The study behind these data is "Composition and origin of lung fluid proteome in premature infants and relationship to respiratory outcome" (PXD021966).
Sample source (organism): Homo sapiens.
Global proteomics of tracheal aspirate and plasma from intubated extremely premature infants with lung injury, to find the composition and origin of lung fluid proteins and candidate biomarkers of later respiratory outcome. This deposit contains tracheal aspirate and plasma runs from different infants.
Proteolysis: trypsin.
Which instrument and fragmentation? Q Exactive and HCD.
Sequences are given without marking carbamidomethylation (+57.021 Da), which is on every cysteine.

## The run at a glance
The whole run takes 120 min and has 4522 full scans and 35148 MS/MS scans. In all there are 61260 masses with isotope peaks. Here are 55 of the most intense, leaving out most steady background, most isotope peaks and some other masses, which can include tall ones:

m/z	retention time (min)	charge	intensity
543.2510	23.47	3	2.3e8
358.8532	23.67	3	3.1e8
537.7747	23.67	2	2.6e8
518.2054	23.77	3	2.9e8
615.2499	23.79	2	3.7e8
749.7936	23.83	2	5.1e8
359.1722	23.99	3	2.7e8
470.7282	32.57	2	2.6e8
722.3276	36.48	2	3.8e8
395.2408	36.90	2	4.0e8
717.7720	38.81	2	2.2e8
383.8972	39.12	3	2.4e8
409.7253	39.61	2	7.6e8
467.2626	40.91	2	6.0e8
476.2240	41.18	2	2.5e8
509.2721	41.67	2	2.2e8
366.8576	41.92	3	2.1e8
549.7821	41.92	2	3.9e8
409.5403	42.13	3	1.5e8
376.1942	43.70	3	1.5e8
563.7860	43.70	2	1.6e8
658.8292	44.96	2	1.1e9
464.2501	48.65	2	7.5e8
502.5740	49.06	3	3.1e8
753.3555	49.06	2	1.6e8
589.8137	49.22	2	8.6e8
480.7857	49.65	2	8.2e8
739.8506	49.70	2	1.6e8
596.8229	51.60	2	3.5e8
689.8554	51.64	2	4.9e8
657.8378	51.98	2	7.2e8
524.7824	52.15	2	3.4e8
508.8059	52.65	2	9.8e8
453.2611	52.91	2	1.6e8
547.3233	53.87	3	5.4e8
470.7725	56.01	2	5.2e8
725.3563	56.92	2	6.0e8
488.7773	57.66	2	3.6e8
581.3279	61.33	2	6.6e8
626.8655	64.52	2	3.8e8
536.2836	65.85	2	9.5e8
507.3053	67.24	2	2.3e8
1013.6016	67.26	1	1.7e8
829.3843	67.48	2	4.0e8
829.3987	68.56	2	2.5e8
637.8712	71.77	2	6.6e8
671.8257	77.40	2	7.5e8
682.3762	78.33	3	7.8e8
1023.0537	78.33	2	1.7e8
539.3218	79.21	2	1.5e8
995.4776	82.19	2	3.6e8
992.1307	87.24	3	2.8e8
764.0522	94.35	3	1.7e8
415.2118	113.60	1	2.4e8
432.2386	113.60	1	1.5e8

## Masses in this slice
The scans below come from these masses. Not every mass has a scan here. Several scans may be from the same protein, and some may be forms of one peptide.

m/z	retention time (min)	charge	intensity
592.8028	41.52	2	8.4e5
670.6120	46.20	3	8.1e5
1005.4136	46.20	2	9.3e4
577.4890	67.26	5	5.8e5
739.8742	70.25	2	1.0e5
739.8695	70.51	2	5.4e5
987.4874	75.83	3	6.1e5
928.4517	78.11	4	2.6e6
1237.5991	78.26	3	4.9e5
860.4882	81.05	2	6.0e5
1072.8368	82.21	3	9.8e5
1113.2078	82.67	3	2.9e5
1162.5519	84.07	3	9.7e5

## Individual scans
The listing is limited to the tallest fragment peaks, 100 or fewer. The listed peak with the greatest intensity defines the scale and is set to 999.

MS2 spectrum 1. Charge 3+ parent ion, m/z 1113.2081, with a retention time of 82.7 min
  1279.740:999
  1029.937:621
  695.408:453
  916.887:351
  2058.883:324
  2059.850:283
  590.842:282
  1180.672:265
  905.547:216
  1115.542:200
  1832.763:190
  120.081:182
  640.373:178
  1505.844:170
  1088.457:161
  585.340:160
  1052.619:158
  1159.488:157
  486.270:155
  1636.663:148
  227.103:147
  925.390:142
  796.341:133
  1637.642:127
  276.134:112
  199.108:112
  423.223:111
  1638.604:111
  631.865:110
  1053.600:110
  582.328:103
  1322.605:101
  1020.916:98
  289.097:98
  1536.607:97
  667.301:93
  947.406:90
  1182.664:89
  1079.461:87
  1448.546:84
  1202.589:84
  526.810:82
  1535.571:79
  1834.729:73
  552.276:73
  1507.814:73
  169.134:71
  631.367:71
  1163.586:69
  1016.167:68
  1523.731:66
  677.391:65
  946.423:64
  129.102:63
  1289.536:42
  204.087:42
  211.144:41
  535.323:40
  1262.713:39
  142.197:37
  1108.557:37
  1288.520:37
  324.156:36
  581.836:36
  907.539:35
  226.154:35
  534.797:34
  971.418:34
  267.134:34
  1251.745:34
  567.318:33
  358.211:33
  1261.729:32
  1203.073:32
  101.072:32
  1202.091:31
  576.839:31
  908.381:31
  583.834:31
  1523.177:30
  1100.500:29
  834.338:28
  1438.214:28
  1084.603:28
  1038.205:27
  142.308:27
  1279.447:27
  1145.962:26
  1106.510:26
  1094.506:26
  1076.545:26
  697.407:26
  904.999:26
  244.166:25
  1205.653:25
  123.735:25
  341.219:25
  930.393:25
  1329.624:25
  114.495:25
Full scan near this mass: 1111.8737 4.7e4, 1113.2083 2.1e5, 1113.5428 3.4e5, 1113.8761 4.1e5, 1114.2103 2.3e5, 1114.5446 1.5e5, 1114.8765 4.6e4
Candidates, best first:
* KPTPASIPLFQVPEPVTSCEAYEEDRETF 99%
Protein: Alpha-fetoprotein (AFP, P02771)
What each peak is: [(101.072, "Q immonium"), (120.081, "F immonium"), (199.108, "int PT"), (211.144, "int IP"), (226.154, "b2"), (227.103, "int PE"), (267.134, "y2"), (276.134, "int FQ"), (324.156, "int PEP"), (358.211, "int PLF"), (423.223, "int VPEP"), (486.270, "int PLFQ"), (526.810, "b10++"), (552.276, "y4"), (581.836, "b11-H2O++"), (582.328, "b6"), (585.340, "int PLFQV"), (590.842, "b11++"), (631.367, "b12-H2O++"), (631.865, "b12-NH3++"), (640.373, "b12++"), (667.301, "y5"), (677.391, "b7-H2O"), (695.408, "b7"), (796.341, "y6"), (905.547, "b9"), (908.381, "y7-NH3"), (916.887, "y15++"), (925.390, "y7"), (1020.916, "y17-H2O++"), (1029.937, "y17++"), (1052.619, "b10"), (1079.461, "y18++"), (1088.457, "y8"), (1159.488, "y9"), (1180.672, "b11"), (1251.745, "a12"), (1261.729, "b12-H2O"), (1262.713, "b12-NH3"), (1279.740, "b12"), (1288.520, "y10"), (1448.546, "y11"), (1505.844, "b14"), (1535.571, "y12"), (1636.663, "y13"), (1832.763, "y15"), (2058.883, "y17")]

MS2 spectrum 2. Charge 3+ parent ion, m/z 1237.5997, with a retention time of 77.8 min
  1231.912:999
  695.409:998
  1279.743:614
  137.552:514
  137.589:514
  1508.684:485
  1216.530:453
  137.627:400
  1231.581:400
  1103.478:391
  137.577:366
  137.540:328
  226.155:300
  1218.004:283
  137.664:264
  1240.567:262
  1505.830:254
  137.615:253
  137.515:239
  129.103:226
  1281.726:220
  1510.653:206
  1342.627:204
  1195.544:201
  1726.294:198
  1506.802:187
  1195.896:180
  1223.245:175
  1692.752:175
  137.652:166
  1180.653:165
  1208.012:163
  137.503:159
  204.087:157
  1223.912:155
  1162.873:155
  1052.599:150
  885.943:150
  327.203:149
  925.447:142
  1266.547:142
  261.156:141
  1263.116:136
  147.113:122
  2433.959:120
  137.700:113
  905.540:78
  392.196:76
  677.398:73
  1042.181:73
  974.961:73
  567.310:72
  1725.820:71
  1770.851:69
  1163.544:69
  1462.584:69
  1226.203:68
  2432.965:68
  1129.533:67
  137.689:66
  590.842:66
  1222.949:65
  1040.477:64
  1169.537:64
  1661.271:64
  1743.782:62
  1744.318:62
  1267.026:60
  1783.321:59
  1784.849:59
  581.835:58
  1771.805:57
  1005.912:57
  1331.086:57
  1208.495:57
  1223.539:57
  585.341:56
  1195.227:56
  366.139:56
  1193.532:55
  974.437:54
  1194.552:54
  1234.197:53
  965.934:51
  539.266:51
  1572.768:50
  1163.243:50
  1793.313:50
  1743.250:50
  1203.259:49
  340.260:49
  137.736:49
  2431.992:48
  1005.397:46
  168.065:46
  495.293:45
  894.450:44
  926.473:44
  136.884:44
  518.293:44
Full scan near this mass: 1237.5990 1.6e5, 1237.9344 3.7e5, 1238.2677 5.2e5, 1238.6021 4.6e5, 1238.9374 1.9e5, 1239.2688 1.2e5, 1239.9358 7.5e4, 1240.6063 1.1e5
Compared with scan 1, the neutral mass is about 373.17 Da heavier. The peaks in common include that scan's b2, b7, b9, b10, b11, b11++, b12 and b14. Moved by the same mass, divided by the ion's charge: that scan's y4 to 925.447 (y7 here), y5 to 1040.477 (y8 here), y6 to 1169.537 (y9 here), y15++ to 1103.478 (y18++ here), y17++ to 1216.530 (y20++ here).
Candidates, best first:
* KPTPASIPLFQVPEPVTSCEAYEEDRETFMNK 98%
Protein: Alpha-fetoprotein (AFP, P02771)
What each peak is: [(129.103, "y1-H2O"), (147.113, "y1"), (226.155, "b2"), (261.156, "y2"), (327.203, "b3"), (392.196, "y3"), (495.293, "b5"), (518.293, "b10-NH3++"), (539.266, "y4"), (567.310, "int PTPASI"), (581.835, "b11-H2O++"), (585.341, "int PLFQV"), (590.842, "b11++"), (677.398, "b7-H2O"), (695.409, "b7"), (905.540, "b9"), (925.447, "y7"), (1005.397, "y16++"), (1040.477, "y8"), (1052.599, "b10"), (1103.478, "y18++"), (1169.537, "y9"), (1180.653, "b11"), (1208.012, "y20-NH3++"), (1216.530, "y20++"), (1231.581, "precursor-H2O+++"), (1231.912, "precursor-NH3+++"), (1263.116, "b23-NH3++"), (1279.743, "b12"), (1505.830, "b14"), (1508.684, "y25++"), (1725.820, "b30++"), (1783.321, "y31-NH3++"), (2431.992, "y20")]

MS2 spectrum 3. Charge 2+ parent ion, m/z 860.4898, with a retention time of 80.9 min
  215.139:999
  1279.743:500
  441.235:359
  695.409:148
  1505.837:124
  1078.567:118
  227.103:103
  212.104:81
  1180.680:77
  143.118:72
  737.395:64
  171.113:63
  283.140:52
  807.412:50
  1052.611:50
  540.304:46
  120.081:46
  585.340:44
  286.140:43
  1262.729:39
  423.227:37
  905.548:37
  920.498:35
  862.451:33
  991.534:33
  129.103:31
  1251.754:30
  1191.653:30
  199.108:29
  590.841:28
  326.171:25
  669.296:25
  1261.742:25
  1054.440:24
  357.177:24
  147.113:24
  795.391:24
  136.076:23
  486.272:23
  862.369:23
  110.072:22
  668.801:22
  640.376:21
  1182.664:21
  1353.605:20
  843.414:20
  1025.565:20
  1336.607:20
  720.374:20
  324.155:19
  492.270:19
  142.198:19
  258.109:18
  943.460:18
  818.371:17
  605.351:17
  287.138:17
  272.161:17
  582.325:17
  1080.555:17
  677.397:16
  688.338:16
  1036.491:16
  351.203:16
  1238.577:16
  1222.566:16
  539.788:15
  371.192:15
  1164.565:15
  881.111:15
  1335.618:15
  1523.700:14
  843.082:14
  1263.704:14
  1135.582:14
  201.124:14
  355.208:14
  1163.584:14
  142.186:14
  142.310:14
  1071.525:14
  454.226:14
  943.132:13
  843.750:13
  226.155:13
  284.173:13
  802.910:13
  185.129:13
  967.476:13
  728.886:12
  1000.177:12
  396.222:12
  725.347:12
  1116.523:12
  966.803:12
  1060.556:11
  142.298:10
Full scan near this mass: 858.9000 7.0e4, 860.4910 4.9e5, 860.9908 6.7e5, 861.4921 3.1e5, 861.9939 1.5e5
Against scan 1, this peptide measures about 1617.64 Da lighter. Shared peaks include that scan's b7, b9, b10, b11, b11++, b12, b12++ and b14. Moved by the same mass: that scan's y17 to 441.235 (y4 here).
Candidates, best first:
* KPTPASIPLFQVPEPV 99%
Protein: Alpha-fetoprotein (AFP, P02771)
What each peak is: [(120.081, "F immonium"), (171.113, "int PT-CO"), (199.108, "int PT"), (201.124, "int SI"), (215.139, "y2"), (226.155, "b2"), (227.103, "int PE"), (272.161, "int ASI"), (324.155, "int PEP"), (326.171, "y3-H2O"), (357.177, "int TPAS"), (423.227, "y4-H2O"), (441.235, "y4"), (486.272, "int PLFQ"), (540.304, "y5"), (582.325, "b6"), (585.340, "int PLFQV"), (590.841, "b11++"), (640.376, "b12++"), (677.397, "b7-H2O"), (695.409, "b7"), (905.548, "b9"), (1025.565, "y9"), (1052.611, "b10"), (1180.680, "b11"), (1251.754, "a12"), (1261.742, "b12-H2O"), (1279.743, "b12"), (1505.837, "b14")]

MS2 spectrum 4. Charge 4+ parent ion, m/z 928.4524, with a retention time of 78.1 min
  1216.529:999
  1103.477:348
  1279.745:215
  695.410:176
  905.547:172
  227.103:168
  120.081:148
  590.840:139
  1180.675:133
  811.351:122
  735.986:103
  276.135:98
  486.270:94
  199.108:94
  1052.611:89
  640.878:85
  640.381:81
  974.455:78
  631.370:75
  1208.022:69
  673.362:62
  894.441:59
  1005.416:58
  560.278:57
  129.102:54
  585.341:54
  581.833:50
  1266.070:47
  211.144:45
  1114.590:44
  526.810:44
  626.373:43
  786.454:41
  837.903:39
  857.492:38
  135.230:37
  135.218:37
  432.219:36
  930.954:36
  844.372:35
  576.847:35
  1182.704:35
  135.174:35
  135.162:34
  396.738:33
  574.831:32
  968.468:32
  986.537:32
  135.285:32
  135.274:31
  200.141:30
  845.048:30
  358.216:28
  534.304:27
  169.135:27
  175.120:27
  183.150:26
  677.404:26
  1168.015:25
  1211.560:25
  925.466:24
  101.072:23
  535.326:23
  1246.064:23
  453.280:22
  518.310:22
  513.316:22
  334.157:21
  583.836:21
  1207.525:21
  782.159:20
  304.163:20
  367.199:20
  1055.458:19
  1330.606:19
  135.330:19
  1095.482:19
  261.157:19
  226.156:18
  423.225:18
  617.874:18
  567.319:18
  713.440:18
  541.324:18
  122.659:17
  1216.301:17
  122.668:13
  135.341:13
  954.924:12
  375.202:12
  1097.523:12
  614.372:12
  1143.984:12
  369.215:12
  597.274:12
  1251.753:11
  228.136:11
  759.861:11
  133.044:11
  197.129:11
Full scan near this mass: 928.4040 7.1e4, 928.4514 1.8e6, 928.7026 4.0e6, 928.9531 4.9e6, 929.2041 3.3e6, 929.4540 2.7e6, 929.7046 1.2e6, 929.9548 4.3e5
Same neutral mass as scan 2, at another charge and at about the same time. Shared peaks include scan 2's b11, b11++, b12, y2, y7, y16++, y18++ and y20++.
Candidates, best first:
* KPTPASIPLFQVPEPVTSCEAYEEDRETFMNK 90%
Protein: Alpha-fetoprotein (AFP, P02771)
What each peak is: [(101.072, "Q immonium"), (120.081, "F immonium"), (129.102, "y1-H2O"), (133.044, "C(cam) immonium"), (169.135, "int VP-CO"), (183.150, "int IP-CO"), (197.129, "int VP"), (199.108, "int PT"), (200.141, "int QV-CO"), (211.144, "int IP"), (226.156, "b2"), (227.103, "int PE"), (228.136, "int QV"), (261.157, "y2"), (276.135, "int FQ"), (358.216, "int PLF"), (367.199, "int PTPA"), (369.215, "int PASI"), (375.202, "int FQV"), (396.738, "b8++"), (423.225, "int VPEP"), (453.280, "b9++"), (486.270, "int PLFQ"), (526.810, "b10++"), (567.319, "int PTPASI"), (581.833, "b11-H2O++"), (585.341, "int PLFQV"), (590.840, "b11++"), (631.370, "b12-H2O++"), (640.381, "b12++"), (640.878, "b12++ isotope"), (677.404, "b7-H2O"), (695.410, "b7"), (735.986, "y18+++"), (811.351, "y20+++"), (844.372, "y21+++"), (905.547, "b9"), (925.466, "y7"), (1005.416, "y16++"), (1052.611, "b10"), (1103.477, "y18++"), (1168.015, "y19++"), (1180.675, "b11"), (1207.525, "y20-H2O++"), (1208.022, "y20-NH3++"), (1216.529, "y20++"), (1251.753, "a12"), (1266.070, "y21++"), (1279.745, "b12")]

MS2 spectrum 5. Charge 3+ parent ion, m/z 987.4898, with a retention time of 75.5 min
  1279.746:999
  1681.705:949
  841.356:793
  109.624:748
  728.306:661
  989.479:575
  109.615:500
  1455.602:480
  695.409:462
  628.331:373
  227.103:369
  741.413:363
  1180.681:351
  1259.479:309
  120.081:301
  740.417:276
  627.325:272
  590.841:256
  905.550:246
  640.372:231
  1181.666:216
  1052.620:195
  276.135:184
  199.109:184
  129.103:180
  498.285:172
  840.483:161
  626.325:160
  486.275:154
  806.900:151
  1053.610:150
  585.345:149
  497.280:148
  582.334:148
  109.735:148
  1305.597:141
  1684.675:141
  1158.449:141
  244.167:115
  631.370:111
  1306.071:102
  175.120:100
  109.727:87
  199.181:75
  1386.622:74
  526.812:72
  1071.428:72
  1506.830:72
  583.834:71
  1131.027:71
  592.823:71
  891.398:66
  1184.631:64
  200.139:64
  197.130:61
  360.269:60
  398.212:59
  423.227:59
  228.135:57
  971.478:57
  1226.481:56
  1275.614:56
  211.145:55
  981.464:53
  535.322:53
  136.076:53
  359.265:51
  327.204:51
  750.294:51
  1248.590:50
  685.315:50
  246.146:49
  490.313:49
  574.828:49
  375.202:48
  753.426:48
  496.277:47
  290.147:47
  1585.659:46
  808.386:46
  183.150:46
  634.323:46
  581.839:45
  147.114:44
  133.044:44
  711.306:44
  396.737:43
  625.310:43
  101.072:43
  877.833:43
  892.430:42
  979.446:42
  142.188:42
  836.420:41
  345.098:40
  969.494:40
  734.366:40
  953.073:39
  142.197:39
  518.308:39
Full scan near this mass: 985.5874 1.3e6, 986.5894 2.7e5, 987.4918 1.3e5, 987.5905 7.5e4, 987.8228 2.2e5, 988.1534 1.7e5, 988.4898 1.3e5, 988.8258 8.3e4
Relative to scan 1, the neutral mass is about 377.15 Da lighter. Recurring here: that scan's b7, b9, b10, b10++, b11, b11++, b12 and b12++. Moved by the same mass, divided by the ion's charge: that scan's y4 to 175.120 (y1 here), y5 to 290.147 (y2 here), y8 to 711.306 (y5 here), y15 to 1455.602 (y12 here), y15++ to 728.306 (y12++ here).
Candidates, best first:
* KPTPASIPLFQVPEPVTSCEAYEEDR 99%
Protein: Alpha-fetoprotein (AFP, P02771)
What each peak is: [(101.072, "Q immonium"), (120.081, "F immonium"), (133.044, "C(cam) immonium"), (136.076, "Y immonium"), (175.120, "y1"), (183.150, "int IP-CO"), (197.130, "int VP"), (199.109, "int PT"), (200.139, "int QV-CO"), (211.145, "int IP"), (227.103, "int PE"), (228.135, "int QV"), (276.135, "int FQ"), (290.147, "y2"), (327.204, "b3"), (375.202, "int FQV"), (396.737, "b8++"), (423.227, "int VPEP"), (486.275, "int PLFQ"), (526.812, "b10++"), (581.839, "b11-H2O++"), (582.334, "b6"), (585.345, "int PLFQV"), (590.841, "b11++"), (631.370, "b12-H2O++"), (640.372, "b12++"), (695.409, "b7"), (711.306, "y5"), (728.306, "y12++"), (753.426, "b14++"), (841.356, "y14++"), (905.550, "b9"), (981.464, "precursor-H2O+++"), (1052.620, "b10"), (1158.449, "y9"), (1180.681, "b11"), (1259.479, "y10"), (1279.746, "b12"), (1455.602, "y12"), (1681.705, "y14")]

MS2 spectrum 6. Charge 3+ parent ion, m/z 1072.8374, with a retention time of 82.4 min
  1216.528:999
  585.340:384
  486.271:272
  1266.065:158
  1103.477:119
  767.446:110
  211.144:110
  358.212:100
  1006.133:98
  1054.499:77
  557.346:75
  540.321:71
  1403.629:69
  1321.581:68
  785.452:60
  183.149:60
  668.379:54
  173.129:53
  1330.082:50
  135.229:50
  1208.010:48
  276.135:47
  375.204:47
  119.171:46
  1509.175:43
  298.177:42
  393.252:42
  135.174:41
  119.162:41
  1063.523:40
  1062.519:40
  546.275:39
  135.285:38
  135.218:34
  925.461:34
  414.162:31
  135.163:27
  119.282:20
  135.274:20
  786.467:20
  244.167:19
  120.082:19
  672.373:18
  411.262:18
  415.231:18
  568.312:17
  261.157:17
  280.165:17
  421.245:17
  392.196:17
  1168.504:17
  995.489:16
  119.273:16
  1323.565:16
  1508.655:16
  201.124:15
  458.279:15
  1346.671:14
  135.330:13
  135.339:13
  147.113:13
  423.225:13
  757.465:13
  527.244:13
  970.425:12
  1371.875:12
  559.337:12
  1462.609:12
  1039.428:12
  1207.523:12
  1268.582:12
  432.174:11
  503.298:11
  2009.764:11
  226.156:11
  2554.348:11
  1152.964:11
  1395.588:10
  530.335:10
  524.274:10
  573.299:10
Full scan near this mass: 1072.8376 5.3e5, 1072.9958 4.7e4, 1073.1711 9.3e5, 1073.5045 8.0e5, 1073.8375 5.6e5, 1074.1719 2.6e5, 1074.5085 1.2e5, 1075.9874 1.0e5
Against scan 2, this peptide measures about 494.29 Da lighter. Shared peaks include scan 2's y1, y2, y3, y7, y18++ and y20++. Shifted by that mass: scan 2's b7 to 201.124 (b2 here), b9 to 411.262 (b4 here), b12 to 785.452 (b7 here).
Candidates, best first:
* SIPLFQVPEPVTSCEAYEEDRETFMNK 90%
Protein: Alpha-fetoprotein (AFP, P02771)
What each peak is: [(120.082, "F immonium"), (147.113, "y1"), (173.129, "a2"), (183.149, "int IP-CO"), (201.124, "b2"), (211.144, "int IP"), (261.157, "y2"), (276.135, "int FQ"), (280.165, "b3-H2O"), (298.177, "b3"), (358.212, "int PLF"), (375.204, "int FQV"), (392.196, "y3"), (393.252, "b4-H2O"), (411.262, "b4"), (423.225, "int VPEP"), (486.271, "int PLFQ"), (524.274, "int PEPVT"), (540.321, "b5-H2O"), (585.340, "int PLFQV"), (668.379, "b6-H2O"), (757.465, "a7"), (767.446, "b7-H2O"), (785.452, "b7"), (925.461, "y7"), (1006.133, "y25+++"), (1103.477, "y18++"), (1207.523, "y20-H2O++"), (1208.010, "y20-NH3++"), (1216.528, "y20++"), (1266.065, "y21++"), (1321.581, "y22-NH3++"), (1330.082, "y22++"), (1403.629, "y23++")]

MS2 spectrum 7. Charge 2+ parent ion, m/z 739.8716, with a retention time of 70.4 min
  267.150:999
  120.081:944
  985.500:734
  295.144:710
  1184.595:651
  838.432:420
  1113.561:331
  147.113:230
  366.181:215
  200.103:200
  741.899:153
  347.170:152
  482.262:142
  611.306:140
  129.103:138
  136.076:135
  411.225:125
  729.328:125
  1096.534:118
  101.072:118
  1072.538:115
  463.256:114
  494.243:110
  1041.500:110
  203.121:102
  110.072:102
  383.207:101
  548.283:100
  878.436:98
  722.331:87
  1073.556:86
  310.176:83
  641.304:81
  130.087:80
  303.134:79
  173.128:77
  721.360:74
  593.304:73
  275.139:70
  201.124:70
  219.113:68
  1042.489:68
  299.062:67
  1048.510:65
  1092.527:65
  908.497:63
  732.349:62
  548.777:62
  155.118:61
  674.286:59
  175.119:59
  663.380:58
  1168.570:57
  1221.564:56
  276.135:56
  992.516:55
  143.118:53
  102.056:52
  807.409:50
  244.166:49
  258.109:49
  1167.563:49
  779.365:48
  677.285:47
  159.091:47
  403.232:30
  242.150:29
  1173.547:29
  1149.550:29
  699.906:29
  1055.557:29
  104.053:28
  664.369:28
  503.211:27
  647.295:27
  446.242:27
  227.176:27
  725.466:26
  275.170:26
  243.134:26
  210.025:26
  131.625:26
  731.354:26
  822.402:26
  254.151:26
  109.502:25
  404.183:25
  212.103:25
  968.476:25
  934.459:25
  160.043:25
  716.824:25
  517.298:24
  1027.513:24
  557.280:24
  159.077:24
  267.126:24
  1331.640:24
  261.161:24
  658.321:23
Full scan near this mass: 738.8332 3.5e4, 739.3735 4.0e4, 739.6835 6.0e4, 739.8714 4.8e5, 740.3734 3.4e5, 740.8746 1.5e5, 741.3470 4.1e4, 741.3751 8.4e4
Candidates, best first:
* FFAQFVQEATYK 99%
Protein: Alpha-fetoprotein (AFP, P02771)
What each peak is: [(101.072, "Q immonium"), (102.056, "E immonium"), (120.081, "F immonium"), (129.103, "y1-H2O"), (130.087, "y1-NH3"), (136.076, "Y immonium"), (147.113, "y1"), (200.103, "int AQ"), (219.113, "int FA"), (258.109, "int QE"), (267.150, "a2"), (276.135, "int QF"), (295.144, "b2"), (310.176, "y2"), (347.170, "int FAQ"), (366.181, "b3"), (411.225, "y3"), (446.242, "int AQFV"), (482.262, "y4"), (494.243, "b4"), (548.283, "y9-H2O++"), (557.280, "y9++"), (611.306, "y5"), (641.304, "b5"), (722.331, "y6-NH3"), (731.354, "precursor-NH3++"), (838.432, "y7"), (968.476, "y8-NH3"), (985.500, "y8"), (1096.534, "y9-NH3"), (1113.561, "y9"), (1167.563, "y10-NH3"), (1168.570, "y10-NH3 isotope"), (1184.595, "y10")]

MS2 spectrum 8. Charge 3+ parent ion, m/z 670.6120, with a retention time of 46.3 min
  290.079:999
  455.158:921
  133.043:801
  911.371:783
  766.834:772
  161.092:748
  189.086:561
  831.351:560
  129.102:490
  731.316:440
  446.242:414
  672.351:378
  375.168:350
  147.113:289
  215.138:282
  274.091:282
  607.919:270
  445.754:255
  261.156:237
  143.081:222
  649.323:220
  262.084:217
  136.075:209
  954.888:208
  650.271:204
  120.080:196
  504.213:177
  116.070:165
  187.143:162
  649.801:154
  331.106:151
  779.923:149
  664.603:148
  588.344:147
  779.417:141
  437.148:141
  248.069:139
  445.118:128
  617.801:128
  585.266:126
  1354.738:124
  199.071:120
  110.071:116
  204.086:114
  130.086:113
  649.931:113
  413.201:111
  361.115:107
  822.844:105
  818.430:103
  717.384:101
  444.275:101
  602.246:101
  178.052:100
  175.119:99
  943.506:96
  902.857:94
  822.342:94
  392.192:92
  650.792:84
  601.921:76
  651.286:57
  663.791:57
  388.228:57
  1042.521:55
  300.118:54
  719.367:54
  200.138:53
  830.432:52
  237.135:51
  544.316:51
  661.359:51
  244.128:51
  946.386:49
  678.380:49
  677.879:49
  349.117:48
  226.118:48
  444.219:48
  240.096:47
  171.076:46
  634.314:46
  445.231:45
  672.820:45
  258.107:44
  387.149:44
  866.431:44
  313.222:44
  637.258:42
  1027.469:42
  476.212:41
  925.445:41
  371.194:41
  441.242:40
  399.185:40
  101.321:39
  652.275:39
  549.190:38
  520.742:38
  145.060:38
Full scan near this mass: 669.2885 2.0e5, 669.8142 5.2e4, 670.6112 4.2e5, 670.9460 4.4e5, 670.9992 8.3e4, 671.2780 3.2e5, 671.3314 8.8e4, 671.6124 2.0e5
Compared with scan 6, this peptide measures about 1206.68 Da lighter. Shared peaks include that scan's y1, y2, y3 and y7.
Candidates, best first:
* TSCEAYEEDRETFMNK 99%
Protein: Alpha-fetoprotein (AFP, P02771)
What each peak is: [(120.080, "F immonium"), (129.102, "y1-H2O"), (130.086, "y1-NH3"), (133.043, "C(cam) immonium"), (136.075, "Y immonium"), (147.113, "y1"), (161.092, "a2"), (171.076, "b2-H2O"), (189.086, "b2"), (244.128, "y2-NH3"), (261.156, "y2"), (331.106, "b3-H2O"), (349.117, "b3"), (361.115, "int CEA"), (375.168, "y3-NH3"), (392.192, "y3"), (520.742, "y8++"), (549.190, "b5"), (585.266, "y9++"), (607.919, "y14+++"), (664.603, "precursor-H2O+++"), (731.316, "y11++"), (766.834, "y12++"), (822.342, "y13-H2O++"), (822.844, "y13-NH3++"), (831.351, "y13++"), (902.857, "y14-NH3++"), (911.371, "y14++"), (925.445, "y7"), (946.386, "y15-NH3++"), (954.888, "y15++")]

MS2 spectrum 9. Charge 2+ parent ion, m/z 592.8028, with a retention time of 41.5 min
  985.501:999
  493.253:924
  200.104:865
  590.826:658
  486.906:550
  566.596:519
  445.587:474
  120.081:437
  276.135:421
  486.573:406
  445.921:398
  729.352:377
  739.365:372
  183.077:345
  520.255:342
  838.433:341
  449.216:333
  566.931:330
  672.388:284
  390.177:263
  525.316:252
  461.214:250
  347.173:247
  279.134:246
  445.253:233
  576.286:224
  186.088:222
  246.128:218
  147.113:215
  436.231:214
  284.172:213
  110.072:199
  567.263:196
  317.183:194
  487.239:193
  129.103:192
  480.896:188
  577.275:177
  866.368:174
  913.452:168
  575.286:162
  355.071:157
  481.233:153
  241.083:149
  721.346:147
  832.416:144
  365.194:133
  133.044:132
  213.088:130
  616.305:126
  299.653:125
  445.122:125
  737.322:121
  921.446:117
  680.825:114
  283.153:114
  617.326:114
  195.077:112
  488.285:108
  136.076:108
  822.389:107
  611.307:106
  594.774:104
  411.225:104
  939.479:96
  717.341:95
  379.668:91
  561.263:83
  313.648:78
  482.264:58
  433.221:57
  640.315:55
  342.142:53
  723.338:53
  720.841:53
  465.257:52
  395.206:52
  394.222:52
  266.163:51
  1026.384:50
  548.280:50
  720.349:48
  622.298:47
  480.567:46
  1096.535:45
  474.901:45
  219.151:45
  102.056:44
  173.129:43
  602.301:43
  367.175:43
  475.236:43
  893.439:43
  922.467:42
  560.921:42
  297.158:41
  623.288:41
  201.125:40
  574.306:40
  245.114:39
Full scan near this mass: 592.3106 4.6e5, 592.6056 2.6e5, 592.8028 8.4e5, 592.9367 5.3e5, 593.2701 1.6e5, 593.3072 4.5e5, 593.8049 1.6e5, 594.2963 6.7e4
Relative to scan 7, this peptide measures about 294.14 Da lighter. Shared peaks include scan 7's y1, y3, y4, y5, y7 and y8. Shifted by that mass: scan 7's b4 to 200.104 (b2 here), b5 to 347.173 (b3 here).
Candidates, best first:
* AQFVQEATYK 99%
Protein: Alpha-fetoprotein (AFP, P02771)
What each peak is: [(102.056, "E immonium"), (120.081, "F immonium"), (129.103, "y1-H2O"), (136.076, "Y immonium"), (147.113, "y1"), (183.077, "b2-NH3"), (200.104, "b2"), (347.173, "b3"), (411.225, "y3"), (482.264, "y4"), (493.253, "y8++"), (548.280, "y9-H2O++"), (574.306, "b5"), (611.307, "y5"), (739.365, "y6"), (838.433, "y7"), (985.501, "y8"), (1096.535, "y9-NH3")]

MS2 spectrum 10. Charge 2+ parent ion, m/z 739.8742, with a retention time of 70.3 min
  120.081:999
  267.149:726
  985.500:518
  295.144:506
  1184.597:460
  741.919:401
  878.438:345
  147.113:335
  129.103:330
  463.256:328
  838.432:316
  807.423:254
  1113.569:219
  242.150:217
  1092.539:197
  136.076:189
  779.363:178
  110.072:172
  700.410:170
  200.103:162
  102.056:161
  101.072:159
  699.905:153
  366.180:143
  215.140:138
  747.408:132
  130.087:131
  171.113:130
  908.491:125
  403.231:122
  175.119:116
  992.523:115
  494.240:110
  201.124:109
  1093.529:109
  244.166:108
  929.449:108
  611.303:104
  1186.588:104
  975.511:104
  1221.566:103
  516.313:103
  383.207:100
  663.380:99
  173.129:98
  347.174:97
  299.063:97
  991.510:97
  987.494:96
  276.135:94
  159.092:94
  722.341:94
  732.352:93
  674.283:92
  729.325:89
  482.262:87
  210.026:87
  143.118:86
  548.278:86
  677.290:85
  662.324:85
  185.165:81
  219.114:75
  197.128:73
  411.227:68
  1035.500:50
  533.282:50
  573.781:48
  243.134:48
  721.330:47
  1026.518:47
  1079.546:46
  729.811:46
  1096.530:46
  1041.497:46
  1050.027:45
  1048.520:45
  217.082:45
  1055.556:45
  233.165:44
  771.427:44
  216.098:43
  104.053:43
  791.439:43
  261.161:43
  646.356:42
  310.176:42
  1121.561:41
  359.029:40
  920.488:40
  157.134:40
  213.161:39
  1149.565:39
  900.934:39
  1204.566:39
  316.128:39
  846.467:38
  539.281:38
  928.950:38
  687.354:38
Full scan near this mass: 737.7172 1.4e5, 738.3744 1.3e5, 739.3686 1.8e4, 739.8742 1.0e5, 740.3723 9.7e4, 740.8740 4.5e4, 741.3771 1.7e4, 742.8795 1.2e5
Same precursor as scan 7 and at about the same time. Recurring here: scan 7's y2, y3, y4, y5, y7, y8, y9 and y10.
Candidates, best first:
* FFAQFVQEATYK 99%
Protein: Alpha-fetoprotein (AFP, P02771)
What each peak is: [(101.072, "Q immonium"), (102.056, "E immonium"), (120.081, "F immonium"), (129.103, "y1-H2O"), (130.087, "y1-NH3"), (136.076, "Y immonium"), (147.113, "y1"), (267.149, "a2"), (295.144, "b2"), (310.176, "y2"), (347.174, "int FAQ"), (366.180, "b3"), (411.227, "y3"), (482.262, "y4"), (494.240, "b4"), (548.278, "y9-H2O++"), (611.303, "y5"), (722.341, "y6-NH3"), (838.432, "y7"), (985.500, "y8"), (1096.530, "y9-NH3"), (1113.569, "y9"), (1184.597, "y10")]

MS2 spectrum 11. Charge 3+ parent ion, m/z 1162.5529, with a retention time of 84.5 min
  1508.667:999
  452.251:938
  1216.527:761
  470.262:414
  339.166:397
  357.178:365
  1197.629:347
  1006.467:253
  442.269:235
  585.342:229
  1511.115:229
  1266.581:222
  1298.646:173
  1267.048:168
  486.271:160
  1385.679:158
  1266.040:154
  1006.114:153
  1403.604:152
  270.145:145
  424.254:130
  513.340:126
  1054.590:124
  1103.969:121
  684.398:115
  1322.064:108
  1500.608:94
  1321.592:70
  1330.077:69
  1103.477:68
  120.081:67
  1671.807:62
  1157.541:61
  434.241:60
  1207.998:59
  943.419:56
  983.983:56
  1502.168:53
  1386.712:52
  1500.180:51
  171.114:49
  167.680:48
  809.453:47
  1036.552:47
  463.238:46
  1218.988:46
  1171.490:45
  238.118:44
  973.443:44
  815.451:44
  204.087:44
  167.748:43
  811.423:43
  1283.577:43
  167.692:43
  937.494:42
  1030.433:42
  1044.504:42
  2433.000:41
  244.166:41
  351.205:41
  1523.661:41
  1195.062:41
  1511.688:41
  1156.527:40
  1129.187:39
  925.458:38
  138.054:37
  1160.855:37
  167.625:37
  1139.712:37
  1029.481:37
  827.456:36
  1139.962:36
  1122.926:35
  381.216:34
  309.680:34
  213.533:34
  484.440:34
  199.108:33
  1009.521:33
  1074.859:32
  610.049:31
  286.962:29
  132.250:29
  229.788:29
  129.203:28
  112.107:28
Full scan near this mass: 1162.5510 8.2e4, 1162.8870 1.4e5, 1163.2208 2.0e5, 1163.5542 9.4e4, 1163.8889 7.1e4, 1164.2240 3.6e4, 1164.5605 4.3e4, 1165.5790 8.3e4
Against scan 2, this peptide measures about 225.14 Da lighter. Shared peaks include scan 2's y7, y18++, y20++ and y25++. Moved by the same mass: that scan's b5 to 270.145 (b3 here), b7 to 470.262 (b5 here), b10 to 827.456 (b8 here), b12 to 1054.590 (b10 here).
Candidates, best first:
* TPASIPLFQVPEPVTSCEAYEEDRETFMNK 90%
Protein: Alpha-fetoprotein (AFP, P02771)
What each peak is: [(120.081, "F immonium"), (171.114, "a2"), (199.108, "b2"), (270.145, "b3"), (339.166, "b4-H2O"), (357.178, "b4"), (442.269, "a5"), (452.251, "b5-H2O"), (463.238, "y7++"), (470.262, "b5"), (486.271, "int PLFQ"), (585.342, "int PLFQV"), (809.453, "b8-H2O"), (827.456, "b8"), (925.458, "y7"), (1054.590, "b10"), (1103.477, "y18++"), (1103.969, "y18++ isotope"), (1156.527, "precursor-H2O+++"), (1207.998, "y20-NH3++"), (1216.527, "y20++"), (1266.040, "y21++"), (1321.592, "y22-NH3++"), (1330.077, "y22++"), (1403.604, "y23++"), (1500.180, "y25-NH3++"), (1508.667, "y25++")]

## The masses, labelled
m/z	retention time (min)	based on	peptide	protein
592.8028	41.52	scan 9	AQFVQEATYK	AFP
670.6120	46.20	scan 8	TSCEAYEEDRETFMNK	AFP
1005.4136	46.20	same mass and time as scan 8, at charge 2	TSCEAYEEDRETFMNK	AFP
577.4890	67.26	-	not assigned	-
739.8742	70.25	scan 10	FFAQFVQEATYK	AFP
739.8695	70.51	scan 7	FFAQFVQEATYK	AFP
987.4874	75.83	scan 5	KPTPASIPLFQVPEPVTSCEAYEEDR	AFP
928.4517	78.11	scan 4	KPTPASIPLFQVPEPVTSCEAYEEDRETFMNK	AFP
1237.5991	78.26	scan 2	KPTPASIPLFQVPEPVTSCEAYEEDRETFMNK	AFP
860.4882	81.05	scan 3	KPTPASIPLFQVPEPV	AFP
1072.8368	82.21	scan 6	SIPLFQVPEPVTSCEAYEEDRETFMNK	AFP
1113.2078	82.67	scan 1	KPTPASIPLFQVPEPVTSCEAYEEDRETF	AFP
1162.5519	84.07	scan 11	TPASIPLFQVPEPVTSCEAYEEDRETFMNK	AFP

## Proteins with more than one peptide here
- Scans 1, 2, 3, 4, 5, 6, 7, 8, 9, 10 and 11: 9 peptides of Alpha-fetoprotein (AFP, P02771). These scans cover residues 50-61 and 130-161 of its 609 residues.